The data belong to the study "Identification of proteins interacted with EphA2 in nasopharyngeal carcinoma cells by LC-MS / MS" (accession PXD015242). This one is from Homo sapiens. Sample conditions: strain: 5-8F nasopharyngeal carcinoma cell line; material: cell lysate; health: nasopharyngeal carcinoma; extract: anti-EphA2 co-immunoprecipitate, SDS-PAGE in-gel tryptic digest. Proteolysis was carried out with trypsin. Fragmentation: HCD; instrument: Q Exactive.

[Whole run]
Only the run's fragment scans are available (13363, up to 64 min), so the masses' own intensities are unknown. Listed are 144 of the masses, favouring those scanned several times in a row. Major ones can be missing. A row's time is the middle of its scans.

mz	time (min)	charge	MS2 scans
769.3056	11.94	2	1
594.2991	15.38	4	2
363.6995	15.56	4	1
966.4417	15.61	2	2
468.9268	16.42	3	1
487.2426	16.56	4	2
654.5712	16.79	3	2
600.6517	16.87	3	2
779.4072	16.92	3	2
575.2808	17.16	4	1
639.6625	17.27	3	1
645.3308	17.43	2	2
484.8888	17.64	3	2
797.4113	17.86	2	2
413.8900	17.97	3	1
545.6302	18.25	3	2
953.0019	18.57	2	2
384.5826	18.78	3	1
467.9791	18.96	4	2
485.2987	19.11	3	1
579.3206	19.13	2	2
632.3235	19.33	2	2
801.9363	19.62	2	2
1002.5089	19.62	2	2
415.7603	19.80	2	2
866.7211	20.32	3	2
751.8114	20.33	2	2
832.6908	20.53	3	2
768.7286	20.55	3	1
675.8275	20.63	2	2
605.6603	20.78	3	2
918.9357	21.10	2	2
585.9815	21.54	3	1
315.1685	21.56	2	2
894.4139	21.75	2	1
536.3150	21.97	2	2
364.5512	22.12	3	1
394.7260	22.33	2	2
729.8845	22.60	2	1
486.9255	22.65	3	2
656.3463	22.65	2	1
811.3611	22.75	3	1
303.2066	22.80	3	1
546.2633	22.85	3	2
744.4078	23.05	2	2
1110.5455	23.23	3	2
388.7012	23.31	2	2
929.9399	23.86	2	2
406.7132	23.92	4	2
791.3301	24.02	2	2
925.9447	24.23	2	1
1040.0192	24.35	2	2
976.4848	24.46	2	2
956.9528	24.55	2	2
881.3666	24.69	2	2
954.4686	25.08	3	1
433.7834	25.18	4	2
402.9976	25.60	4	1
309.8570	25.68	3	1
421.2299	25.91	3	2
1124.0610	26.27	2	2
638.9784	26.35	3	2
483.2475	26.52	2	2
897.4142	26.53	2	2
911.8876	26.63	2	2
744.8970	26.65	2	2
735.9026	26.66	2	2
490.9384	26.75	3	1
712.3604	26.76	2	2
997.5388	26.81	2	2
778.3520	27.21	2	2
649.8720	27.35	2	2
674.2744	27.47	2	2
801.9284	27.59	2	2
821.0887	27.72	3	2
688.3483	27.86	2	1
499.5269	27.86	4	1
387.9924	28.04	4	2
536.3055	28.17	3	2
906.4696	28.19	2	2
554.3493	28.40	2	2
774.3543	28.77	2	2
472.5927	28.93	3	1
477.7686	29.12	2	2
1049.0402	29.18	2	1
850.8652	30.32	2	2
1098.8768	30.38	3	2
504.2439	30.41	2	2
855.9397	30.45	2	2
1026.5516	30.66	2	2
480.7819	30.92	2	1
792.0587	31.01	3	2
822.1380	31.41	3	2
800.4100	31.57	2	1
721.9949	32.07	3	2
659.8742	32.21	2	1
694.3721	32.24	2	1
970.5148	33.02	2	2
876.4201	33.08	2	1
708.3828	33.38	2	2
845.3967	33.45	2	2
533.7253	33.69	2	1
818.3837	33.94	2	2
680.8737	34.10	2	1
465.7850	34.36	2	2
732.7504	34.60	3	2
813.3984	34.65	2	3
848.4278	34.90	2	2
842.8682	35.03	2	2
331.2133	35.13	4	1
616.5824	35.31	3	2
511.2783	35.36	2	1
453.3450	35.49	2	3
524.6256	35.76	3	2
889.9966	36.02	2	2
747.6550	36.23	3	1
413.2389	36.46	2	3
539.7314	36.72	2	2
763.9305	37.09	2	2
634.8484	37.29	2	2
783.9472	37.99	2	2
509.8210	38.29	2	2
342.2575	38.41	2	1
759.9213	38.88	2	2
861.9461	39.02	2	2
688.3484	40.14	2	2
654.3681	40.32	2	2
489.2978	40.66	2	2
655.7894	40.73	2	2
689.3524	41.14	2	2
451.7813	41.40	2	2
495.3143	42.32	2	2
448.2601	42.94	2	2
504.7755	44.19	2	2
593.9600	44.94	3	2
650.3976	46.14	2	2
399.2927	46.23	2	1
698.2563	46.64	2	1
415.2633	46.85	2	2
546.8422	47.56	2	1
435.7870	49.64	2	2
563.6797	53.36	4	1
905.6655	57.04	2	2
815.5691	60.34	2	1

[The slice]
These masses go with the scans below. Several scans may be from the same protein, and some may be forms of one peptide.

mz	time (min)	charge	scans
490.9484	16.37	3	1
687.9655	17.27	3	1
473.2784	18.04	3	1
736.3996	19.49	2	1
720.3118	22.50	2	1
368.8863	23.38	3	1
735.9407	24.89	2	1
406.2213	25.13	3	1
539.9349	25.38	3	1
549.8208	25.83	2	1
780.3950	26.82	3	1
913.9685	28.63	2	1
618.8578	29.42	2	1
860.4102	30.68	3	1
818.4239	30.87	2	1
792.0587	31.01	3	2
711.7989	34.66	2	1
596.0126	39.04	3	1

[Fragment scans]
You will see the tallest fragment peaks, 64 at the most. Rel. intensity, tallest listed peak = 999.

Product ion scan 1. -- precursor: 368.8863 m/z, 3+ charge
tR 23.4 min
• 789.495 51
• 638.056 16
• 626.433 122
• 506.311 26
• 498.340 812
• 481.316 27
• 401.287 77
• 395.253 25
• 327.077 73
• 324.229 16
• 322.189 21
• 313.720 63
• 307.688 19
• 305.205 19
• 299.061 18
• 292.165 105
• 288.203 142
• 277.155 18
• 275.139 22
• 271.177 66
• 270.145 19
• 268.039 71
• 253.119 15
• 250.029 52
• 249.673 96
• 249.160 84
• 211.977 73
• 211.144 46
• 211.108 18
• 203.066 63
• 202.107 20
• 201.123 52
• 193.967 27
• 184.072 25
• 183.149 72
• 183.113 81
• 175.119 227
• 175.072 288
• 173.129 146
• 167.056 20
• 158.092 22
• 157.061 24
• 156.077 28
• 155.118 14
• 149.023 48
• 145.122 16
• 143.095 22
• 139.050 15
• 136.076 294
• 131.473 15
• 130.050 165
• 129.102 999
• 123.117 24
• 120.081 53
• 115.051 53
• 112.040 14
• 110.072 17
Shortlist:
1) DSLYKPILR (99%)
Protein: Ribosome biogenesis protein BMS1 homolog (BMS1, Q14692)
Interpreted peaks:
498.340 y4+
136.076 immonium Y
175.072 a2+
175.119 y1+
173.129 internal SL-CO
288.203 y2+
626.433 y5+
292.165 internal YK
249.673 y4++
249.160 internal LY-CO
183.113 internal SL-H2O
401.287 y3+
183.149 internal PI-CO
271.177 y2-NH3+
203.066 b2+
313.720 y5++
201.123 internal SL
789.495 y6+
211.144 internal PI
481.316 y4-NH3+
395.253 y6++
158.092 y1-NH3+
305.205 y5-NH3++
277.155 internal LY
324.229 internal PIL

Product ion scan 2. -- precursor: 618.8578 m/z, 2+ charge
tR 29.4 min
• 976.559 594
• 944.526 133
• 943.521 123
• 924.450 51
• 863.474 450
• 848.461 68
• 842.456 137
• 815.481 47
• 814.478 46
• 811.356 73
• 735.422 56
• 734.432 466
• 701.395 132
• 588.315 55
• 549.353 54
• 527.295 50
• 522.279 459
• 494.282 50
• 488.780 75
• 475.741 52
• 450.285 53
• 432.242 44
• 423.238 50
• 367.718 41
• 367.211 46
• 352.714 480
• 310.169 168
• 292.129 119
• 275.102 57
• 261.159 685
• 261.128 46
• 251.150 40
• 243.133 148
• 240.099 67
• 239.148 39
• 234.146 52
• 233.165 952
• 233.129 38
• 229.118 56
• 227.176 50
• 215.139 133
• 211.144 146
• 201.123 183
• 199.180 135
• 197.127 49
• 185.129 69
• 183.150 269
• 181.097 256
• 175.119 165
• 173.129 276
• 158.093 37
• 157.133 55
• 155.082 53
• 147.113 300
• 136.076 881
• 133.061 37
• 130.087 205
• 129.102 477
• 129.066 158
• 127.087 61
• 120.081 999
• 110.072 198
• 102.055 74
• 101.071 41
Shortlist:
1) FLLEGQVFRK (98%)
Protein: Probable ATP-dependent RNA helicase DHX37 (DHX37, Q8IY37)
Interpreted peaks:
120.081 immonium F
233.165 a2+
261.159 b2+
976.559 y8+
129.102 y1-H2O+
734.432 y6+
863.474 y7+
147.113 y1+
130.087 y1-NH3+
243.133 internal LE
199.180 internal LL-CO
215.139 internal LE-CO
488.780 y8++
102.055 immonium E
549.353 y4+
450.285 y3+
227.176 internal LL
423.238 y7-H2O++
432.242 y7++
367.718 y6++
101.071 immonium Q

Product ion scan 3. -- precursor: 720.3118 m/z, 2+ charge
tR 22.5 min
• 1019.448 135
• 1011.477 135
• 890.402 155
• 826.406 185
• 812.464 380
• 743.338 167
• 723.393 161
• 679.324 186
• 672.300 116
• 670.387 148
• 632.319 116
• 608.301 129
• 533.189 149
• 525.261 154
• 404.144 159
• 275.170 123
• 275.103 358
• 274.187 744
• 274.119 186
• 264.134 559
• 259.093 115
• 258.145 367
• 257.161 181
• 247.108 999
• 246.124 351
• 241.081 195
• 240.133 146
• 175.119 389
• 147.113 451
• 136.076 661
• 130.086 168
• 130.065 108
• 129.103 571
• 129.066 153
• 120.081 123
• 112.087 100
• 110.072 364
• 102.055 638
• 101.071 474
Shortlist:
1) QYEEFAM[Oxidation]SYQK (99%)
Protein: Regulator of nonsense transcripts 2 (UPF2, Q9HAU5)
Interpreted peaks:
136.076 immonium Y
102.055 immonium E
129.103 y1-H2O+
264.134 a2+
101.071 a1+
147.113 y1+
258.145 y2-NH3+
275.103 b2-NH3+
241.081 internal EE-H2O
274.119 b2-H2O+
826.406 y7-CH4SO+
257.161 y2-H2O+
130.086 y1-NH3+
743.338 y6+
404.144 b3-NH3+
890.402 y7+
525.261 y4+
533.189 b4-NH3+
1019.448 y8+
608.301 y5-CH4SO+
275.170 y2+
120.081 immonium F
672.300 y5+
259.093 internal EE

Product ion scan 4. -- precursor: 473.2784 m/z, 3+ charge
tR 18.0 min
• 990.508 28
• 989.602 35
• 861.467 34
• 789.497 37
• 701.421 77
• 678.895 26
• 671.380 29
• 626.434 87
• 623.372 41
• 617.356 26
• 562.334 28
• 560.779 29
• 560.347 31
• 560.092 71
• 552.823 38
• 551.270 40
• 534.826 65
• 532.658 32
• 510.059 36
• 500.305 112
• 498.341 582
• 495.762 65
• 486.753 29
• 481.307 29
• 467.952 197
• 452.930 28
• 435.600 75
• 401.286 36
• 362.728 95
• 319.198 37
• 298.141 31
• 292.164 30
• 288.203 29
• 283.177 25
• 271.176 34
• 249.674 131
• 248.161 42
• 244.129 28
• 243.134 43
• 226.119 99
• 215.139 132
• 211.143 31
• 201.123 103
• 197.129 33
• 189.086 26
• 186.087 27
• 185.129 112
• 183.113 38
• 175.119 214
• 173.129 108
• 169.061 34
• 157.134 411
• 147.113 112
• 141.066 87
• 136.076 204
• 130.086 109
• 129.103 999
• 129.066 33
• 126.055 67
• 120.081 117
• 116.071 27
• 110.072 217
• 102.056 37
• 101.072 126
Against scan 1, the neutral mass is about 313.18 Da heavier. Recurring here: scan 1's y1+, y2+, y3+, y4+, y4++, y5+ and y6+.
Shortlist:
1) ANKDSLYKPILR (99%)
Protein: Ribosome biogenesis protein BMS1 homolog (BMS1, Q14692)
Interpreted peaks:
498.341 y4+
175.119 y1+
136.076 immonium Y
249.674 y4++
626.434 y5+
552.823 y9++
789.497 y6+
401.286 y3+
169.061 b2-NH3+
271.176 y2-NH3+
481.307 y4-NH3+
288.203 y2+
186.087 b2+

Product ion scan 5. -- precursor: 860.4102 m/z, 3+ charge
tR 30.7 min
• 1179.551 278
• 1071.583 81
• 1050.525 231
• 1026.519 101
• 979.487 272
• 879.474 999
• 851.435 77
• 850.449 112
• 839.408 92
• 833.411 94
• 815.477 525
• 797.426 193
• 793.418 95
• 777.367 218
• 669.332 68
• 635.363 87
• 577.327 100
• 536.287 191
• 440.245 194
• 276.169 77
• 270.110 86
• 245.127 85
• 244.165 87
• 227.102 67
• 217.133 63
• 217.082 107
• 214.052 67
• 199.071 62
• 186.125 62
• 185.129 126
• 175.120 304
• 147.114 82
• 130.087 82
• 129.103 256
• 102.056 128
Shortlist:
1) KGPPLGGGEGEAESADTM[Oxidation]PFVM[Oxidation]LTR (99%)
Protein: Regulator of nonsense transcripts 2 (UPF2, Q9HAU5)
Interpreted peaks:
879.474 y7+
175.120 y1+
1179.551 b13+
979.487 b11+
1050.525 b12+
777.367 b17++
440.245 y7++
536.287 y4+
102.056 immonium E
850.449 b10+
217.082 internal ES
1026.519 y8+
793.418 b9+
833.411 b10-NH3+
635.363 y5+
276.169 y2+
669.332 b15++
199.071 internal ES-H2O
186.125 b2+

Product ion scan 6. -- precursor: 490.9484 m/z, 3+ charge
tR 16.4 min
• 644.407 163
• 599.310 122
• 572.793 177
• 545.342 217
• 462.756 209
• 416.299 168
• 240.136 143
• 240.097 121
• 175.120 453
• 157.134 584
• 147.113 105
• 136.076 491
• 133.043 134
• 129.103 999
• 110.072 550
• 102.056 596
Shortlist:
1) KQQLEAEVELKR (90%)
Protein: Calmodulin-regulated spectrin-associated protein 1 (CAMSAP1, Q5T5Y3)
Interpreted peaks:
102.056 immonium E
175.120 y1+
545.342 y4+
416.299 y3+
644.407 y5+
240.136 b2-NH3+

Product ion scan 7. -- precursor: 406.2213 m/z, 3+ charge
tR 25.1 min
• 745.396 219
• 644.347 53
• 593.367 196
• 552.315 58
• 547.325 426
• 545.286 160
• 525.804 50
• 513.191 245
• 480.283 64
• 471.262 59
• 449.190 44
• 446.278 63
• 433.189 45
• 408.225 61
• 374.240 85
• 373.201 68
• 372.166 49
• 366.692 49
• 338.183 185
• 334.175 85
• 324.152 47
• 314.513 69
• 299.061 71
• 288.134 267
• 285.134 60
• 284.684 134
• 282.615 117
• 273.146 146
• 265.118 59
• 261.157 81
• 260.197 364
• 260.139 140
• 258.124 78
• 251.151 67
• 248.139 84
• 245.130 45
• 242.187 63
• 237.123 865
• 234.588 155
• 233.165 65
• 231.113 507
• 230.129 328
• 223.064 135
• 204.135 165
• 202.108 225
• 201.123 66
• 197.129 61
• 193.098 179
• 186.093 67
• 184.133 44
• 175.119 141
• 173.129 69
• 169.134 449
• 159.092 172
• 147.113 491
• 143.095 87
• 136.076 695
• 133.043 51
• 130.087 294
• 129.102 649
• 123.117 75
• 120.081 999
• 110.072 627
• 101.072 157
Shortlist:
1) QFPVTVHFNK (99%)
Protein: Probable ATP-dependent RNA helicase DHX37 (DHX37, Q8IY37)
Interpreted peaks:
120.081 immonium F
129.102 y1-H2O+
110.072 immonium H
147.113 y1+
130.087 y1-NH3+
745.396 y6+
338.183 internal TVH
545.286 y4+
101.072 a1+
273.146 y4++
248.139 a2+
261.157 y2+
258.124 b2-H2O+
314.513 y8+++
373.201 y6++
408.225 y3+
471.262 y8++
644.347 y5+

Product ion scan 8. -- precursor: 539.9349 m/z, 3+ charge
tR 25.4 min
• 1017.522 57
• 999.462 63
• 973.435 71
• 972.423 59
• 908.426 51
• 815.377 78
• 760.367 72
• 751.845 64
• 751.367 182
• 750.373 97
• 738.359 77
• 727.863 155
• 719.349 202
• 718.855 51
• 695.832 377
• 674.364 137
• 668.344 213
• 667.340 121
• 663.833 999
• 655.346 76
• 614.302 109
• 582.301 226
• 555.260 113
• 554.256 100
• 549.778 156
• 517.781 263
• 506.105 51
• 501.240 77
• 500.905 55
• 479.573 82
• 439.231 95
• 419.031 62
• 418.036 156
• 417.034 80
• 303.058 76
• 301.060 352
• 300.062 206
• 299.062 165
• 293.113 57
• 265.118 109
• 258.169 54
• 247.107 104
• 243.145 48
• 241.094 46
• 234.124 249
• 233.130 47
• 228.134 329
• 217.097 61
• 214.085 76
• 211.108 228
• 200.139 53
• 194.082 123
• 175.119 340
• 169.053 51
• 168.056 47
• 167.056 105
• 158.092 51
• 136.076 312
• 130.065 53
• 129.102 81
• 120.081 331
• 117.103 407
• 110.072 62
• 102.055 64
Shortlist:
1) VQYEGFRPGM[Oxidation]YVR (90%)
Protein: Ribosome biogenesis protein BMS1 homolog (BMS1, Q14692)
Interpreted peaks:
663.833 y11-CH4SO++
695.832 y11++
175.119 y1+
120.081 immonium F
228.134 b2+
136.076 immonium Y
517.781 y9-CH4SO++
211.108 b2-NH3+
582.301 y10-CH4SO++
549.778 y9++
674.364 y6-CH4SO+
614.302 y10++
738.359 y6+
102.055 immonium E
200.139 a2+
158.092 y1-NH3+

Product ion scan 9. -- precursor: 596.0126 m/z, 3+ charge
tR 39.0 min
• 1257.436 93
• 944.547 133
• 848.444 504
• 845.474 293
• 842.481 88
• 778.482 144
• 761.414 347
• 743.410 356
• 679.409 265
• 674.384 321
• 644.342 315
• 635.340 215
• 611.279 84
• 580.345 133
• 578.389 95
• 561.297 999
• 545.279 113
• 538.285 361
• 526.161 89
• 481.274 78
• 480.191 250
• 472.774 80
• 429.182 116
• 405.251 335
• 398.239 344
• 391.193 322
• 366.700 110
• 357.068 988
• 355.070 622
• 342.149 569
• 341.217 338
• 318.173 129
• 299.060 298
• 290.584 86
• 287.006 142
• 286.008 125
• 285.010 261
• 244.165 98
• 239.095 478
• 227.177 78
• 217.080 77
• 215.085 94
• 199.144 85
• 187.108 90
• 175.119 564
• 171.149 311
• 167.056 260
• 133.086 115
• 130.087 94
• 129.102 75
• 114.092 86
Shortlist:
1) TPLEPPPIVVVVM[Oxidation]GPPK (98%)
Protein: Ribosome biogenesis protein BMS1 homolog (BMS1, Q14692)
Interpreted peaks:
538.285 b5+
743.410 y7+
398.239 y4+
341.217 y3+
405.251 internal PPPI
644.342 y6+
845.474 b8+
679.409 y7-CH4SO+
635.340 b6+
778.482 y8-CH4SO+
580.345 y6-CH4SO+
944.547 b9+
545.279 y5+
244.165 y2+
130.087 y1-NH3+
842.481 y8+
481.274 y5-CH4SO+
129.102 y1-H2O+

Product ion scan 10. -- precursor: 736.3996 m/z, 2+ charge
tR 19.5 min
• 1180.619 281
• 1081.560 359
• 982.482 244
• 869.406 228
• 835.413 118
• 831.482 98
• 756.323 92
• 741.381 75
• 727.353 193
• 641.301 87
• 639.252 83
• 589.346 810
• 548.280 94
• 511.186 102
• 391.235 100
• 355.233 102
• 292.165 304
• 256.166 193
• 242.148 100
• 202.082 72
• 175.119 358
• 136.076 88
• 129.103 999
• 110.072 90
Shortlist:
1) YKVVIIDEAHER (99%)
Protein: Probable ATP-dependent RNA helicase DHX37 (DHX37, Q8IY37)
Interpreted peaks:
1081.560 y9+
175.119 y1+
292.165 b2+
1180.619 y10+
982.482 y8+
869.406 y7+
391.235 b3+
831.482 b7+
756.323 y6+
110.072 immonium H
136.076 immonium Y
641.301 y5+

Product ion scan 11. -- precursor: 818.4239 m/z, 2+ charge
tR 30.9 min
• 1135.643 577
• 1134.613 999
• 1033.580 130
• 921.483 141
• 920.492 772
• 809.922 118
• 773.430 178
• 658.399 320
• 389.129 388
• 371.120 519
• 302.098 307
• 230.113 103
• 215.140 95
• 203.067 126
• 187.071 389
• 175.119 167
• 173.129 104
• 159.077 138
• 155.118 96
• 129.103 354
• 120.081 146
Shortlist:
1) DADSITLFDVQQKR (99%)
Protein: Coatomer subunit alpha (COPA, P53621)
Interpreted peaks:
1134.613 y9+
920.492 y7+
371.120 b4-H2O+
187.071 b2+
389.129 b4+
658.399 y5+
302.098 b3+
773.430 y6+
175.119 y1+
120.081 immonium F
159.077 a2+
1033.580 y8+
203.067 internal DS
215.140 internal IT

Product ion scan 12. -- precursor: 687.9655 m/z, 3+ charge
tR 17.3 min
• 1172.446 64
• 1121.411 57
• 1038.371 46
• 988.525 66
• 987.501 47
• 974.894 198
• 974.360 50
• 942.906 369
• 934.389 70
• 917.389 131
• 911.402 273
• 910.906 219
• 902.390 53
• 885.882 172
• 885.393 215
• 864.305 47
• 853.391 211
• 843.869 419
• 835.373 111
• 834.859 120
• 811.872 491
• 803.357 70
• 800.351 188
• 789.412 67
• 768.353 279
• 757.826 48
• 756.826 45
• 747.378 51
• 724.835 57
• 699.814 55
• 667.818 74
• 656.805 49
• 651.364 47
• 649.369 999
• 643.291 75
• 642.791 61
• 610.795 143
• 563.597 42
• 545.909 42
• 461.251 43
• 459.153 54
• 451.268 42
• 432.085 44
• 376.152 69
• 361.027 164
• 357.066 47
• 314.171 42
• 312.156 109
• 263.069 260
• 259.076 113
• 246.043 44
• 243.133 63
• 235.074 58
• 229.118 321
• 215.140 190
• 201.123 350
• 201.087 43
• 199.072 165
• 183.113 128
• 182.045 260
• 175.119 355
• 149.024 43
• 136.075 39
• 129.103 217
Shortlist:
1) IDM[Oxidation]SSNNGC[Carbamidomethyl]M[Oxidation]RDPTLYR (99%)
Protein: Bifunctional glutamate/proline--tRNA ligase (EPRS1, P07814)
Interpreted peaks:
649.369 y5+
811.872 y14-CH4SO++
843.869 y14++
942.906 y16-CH4SO++
175.119 y1+
201.123 a2+
229.118 b2+
768.353 y13-CH4SO++
974.894 y16++
800.351 y13++
610.795 y10-CH4SO++
917.389 y15++
834.859 y14-H2O++
835.373 y14-NH3++
312.156 b3-CH4SO+
643.291 y10++ isotope
667.818 y11-CH4SO++
376.152 b3+
642.791 y10++
724.835 y12-CH4SO++
699.814 y11++
747.378 y6-NH3+
756.826 y12++
451.268 y3+
136.075 immonium Y

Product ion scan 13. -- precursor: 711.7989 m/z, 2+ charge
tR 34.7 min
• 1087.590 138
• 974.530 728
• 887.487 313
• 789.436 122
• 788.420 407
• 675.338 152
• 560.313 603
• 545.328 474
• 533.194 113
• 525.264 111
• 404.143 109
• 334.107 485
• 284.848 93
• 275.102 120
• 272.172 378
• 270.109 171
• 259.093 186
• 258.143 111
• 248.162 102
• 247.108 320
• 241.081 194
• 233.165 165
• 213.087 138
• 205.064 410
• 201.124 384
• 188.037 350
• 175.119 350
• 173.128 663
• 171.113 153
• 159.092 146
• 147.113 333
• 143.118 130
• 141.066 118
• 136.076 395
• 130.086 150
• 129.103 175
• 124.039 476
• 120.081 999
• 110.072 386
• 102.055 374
Shortlist:
1) [Gln->pyro-Glu]-QYEEFAM[Oxidation]SYQK (99%)
Protein: Regulator of nonsense transcripts 2 (UPF2, Q9HAU5)
Interpreted peaks:
120.081 immonium F
136.076 immonium Y
102.055 immonium E
147.113 y1+
247.108 a2+
129.103 y1-H2O+
130.086 y1-NH3+
275.102 b2+
533.194 b4+
525.264 y4+
258.143 y2-NH3+
404.143 b3+
Apparently also in the isolation window: GM[Oxidation]ELSVLDSLNAR (2+), giving y1+ 175.119, b2+ 205.064, b3+ 334.107, y5+ 560.313, y6+ 675.338, y7+ 788.420, y9+ 974.530

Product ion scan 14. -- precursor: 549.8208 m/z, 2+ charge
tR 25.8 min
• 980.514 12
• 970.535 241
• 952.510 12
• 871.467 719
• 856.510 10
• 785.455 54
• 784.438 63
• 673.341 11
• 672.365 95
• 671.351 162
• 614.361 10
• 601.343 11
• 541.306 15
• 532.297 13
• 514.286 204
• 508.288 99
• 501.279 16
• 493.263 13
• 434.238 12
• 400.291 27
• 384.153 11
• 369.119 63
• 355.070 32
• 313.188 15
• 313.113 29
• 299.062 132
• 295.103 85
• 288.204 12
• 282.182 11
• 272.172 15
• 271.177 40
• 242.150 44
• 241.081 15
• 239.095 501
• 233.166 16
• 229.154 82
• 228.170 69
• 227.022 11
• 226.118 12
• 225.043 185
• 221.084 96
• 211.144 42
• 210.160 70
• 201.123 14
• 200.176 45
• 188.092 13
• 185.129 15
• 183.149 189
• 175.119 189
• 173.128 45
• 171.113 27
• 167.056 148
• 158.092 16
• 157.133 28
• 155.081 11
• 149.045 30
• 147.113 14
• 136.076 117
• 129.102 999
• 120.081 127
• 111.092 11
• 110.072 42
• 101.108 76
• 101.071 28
Shortlist:
1) KVSLYGYLR (99%)
Protein: Ribosome biogenesis protein BMS1 homolog (BMS1, Q14692)
Interpreted peaks:
871.467 y7+
970.535 y8+
175.119 y1+
671.351 y5+
136.076 immonium Y
508.288 y4+
101.108 a1+
210.160 b2-H2O+
228.170 b2+
784.438 y6+
200.176 a2+
211.144 b2-NH3+
271.177 y2-NH3+
158.092 y1-NH3+
541.306 precursor-NH3++
288.204 y2+
434.238 y3-NH3+
384.153 internal YGY

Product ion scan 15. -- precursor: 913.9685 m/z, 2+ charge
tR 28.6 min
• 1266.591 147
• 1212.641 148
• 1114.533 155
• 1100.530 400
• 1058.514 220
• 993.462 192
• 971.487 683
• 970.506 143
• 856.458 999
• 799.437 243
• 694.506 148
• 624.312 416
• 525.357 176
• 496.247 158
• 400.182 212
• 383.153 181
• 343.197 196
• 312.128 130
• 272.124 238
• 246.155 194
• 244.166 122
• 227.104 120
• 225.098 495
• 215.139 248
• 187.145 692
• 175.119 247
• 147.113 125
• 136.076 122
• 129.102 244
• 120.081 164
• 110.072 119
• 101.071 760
Shortlist: no confident match

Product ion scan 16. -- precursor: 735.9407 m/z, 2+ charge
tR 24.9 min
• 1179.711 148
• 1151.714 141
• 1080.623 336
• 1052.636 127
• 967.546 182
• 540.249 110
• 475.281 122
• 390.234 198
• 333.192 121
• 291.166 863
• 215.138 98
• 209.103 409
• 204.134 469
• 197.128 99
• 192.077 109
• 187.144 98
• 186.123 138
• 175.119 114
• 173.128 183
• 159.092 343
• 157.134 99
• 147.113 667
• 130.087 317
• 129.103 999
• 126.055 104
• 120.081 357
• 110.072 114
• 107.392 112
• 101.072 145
Shortlist:
1) LTEIRGPVTIVSGK via the M+1 peak (90%)
Protein: Ribosome biogenesis protein BMS1 homolog (BMS1, Q14692)
Interpreted peaks:
129.103 y1-H2O+
291.166 y3+
147.113 y1+
204.134 y2+
1080.623 b10+
130.087 y1-NH3+
390.234 y4+
967.546 b9+
1179.711 b11+
1151.714 a11+
186.123 y2-H2O+
475.281 b9-H2O++
197.128 b2-H2O+
215.138 b2+
187.144 a2+

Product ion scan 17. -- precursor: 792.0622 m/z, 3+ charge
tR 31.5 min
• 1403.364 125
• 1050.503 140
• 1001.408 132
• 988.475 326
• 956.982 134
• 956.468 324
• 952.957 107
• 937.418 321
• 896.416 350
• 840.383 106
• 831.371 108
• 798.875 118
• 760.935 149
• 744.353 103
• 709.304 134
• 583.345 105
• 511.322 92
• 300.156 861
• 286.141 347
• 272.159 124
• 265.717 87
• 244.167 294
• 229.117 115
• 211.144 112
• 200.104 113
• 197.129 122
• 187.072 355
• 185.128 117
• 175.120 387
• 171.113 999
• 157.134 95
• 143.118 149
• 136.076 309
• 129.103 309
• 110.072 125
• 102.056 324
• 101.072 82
Shortlist:
1) LGEVALLQGNHQIVEM[Oxidation]C[Carbamidomethyl]YQR (90%)
Protein: Coatomer subunit alpha (COPA, P53621)
Interpreted peaks:
171.113 b2+
300.156 b3+
175.120 y1+
187.072 internal GE
896.416 y14++
286.141 internal GEV
988.475 y16++
102.056 immonium E
937.418 y7-CH4SO+
136.076 immonium Y
143.118 a2+
1050.503 y8-CH4SO+
709.304 y5-CH4SO+
1001.408 y7+
110.072 immonium H
272.159 a3+
185.128 internal AL
229.117 internal EV
952.957 y15++
583.345 b6+
157.134 internal AL-CO
101.072 immonium Q

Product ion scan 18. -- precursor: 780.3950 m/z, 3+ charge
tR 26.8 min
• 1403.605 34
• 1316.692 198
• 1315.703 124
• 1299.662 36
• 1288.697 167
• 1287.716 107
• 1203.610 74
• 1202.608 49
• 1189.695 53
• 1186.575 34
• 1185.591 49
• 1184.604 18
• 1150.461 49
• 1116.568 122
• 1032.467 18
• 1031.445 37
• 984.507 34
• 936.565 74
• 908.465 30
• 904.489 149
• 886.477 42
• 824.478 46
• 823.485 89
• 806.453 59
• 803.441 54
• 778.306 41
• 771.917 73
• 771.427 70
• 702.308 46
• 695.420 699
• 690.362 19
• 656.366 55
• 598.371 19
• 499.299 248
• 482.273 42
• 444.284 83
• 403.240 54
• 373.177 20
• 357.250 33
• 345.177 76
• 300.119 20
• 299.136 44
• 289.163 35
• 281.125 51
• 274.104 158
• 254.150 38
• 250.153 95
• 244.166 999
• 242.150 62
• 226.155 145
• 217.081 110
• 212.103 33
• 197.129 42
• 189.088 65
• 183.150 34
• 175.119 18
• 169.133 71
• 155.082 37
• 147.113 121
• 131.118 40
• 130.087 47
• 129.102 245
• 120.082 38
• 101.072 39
Shortlist:
1) SEGVGTC[Carbamidomethyl]SEKDPGVLQPVPLGGR (99%)
Protein: Zinc finger protein 609 (ZNF609, O15014)
Interpreted peaks:
695.420 y7+
499.299 y5+
274.104 b3+
217.081 b2+
1287.716 y13-NH3+
250.153 y5++
823.485 y8+
345.177 a4+
936.565 y9+
189.088 a2+
806.453 y8-NH3+
1189.695 y12+
1150.461 b11+
702.308 b14++
482.273 y5-NH3+
778.306 b8+
101.072 immonium Q
254.150 internal PGV
289.163 y3+
1403.605 b14+
373.177 b4+
598.371 y6+
175.119 y1+

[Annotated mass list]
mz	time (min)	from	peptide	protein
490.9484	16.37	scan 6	KQQLEAEVELKR	CAMSAP1
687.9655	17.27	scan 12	IDM[Oxidation]SSNNGC[Carbamidomethyl]M[Oxidation]RDPTLYR	EPRS1
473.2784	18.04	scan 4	ANKDSLYKPILR	BMS1
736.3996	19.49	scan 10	YKVVIIDEAHER	DHX37
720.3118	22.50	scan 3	QYEEFAM[Oxidation]SYQK	UPF2
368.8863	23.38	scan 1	DSLYKPILR	BMS1
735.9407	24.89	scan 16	LTEIRGPVTIVSGK via the M+1 peak	BMS1
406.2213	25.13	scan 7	QFPVTVHFNK	DHX37
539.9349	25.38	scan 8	VQYEGFRPGM[Oxidation]YVR	BMS1
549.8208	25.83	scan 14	KVSLYGYLR	BMS1
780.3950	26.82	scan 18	SEGVGTC[Carbamidomethyl]SEKDPGVLQPVPLGGR	ZNF609
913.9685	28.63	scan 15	unassigned	-
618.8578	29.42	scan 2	FLLEGQVFRK	DHX37
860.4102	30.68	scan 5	KGPPLGGGEGEAESADTM[Oxidation]PFVM[Oxidation]LTR	UPF2
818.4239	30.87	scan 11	DADSITLFDVQQKR	COPA
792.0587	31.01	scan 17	LGEVALLQGNHQIVEM[Oxidation]C[Carbamidomethyl]YQR	COPA
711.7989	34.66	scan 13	[Gln->pyro-Glu]-QYEEFAM[Oxidation]SYQK	UPF2
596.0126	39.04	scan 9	TPLEPPPIVVVVM[Oxidation]GPPK	BMS1

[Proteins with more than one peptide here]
- Scans 1, 4, 8, 9, 14 and 16: 6 peptides of Ribosome biogenesis protein BMS1 homolog (BMS1, Q14692). These scans cover residues 76-92, 111-124, 279-287, 875-887 and 1145-1156 of its 1282 residues.
- Scans 2, 7 and 10: 3 peptides of Probable ATP-dependent RNA helicase DHX37 (DHX37, Q8IY37). These scans cover residues 366-377, 436-445 and 1067-1076 of its 1157 residues.
- Scans 3, 5 and 13: 2 peptides of Regulator of nonsense transcripts 2 (UPF2, Q9HAU5). These scans cover residues 398-408 and 1152-1176 of its 1272 residues.
- Scans 11 and 17: 2 peptides of Coatomer subunit alpha (COPA, P53621). These scans cover residues 468-481 and 677-696 of its 1224 residues.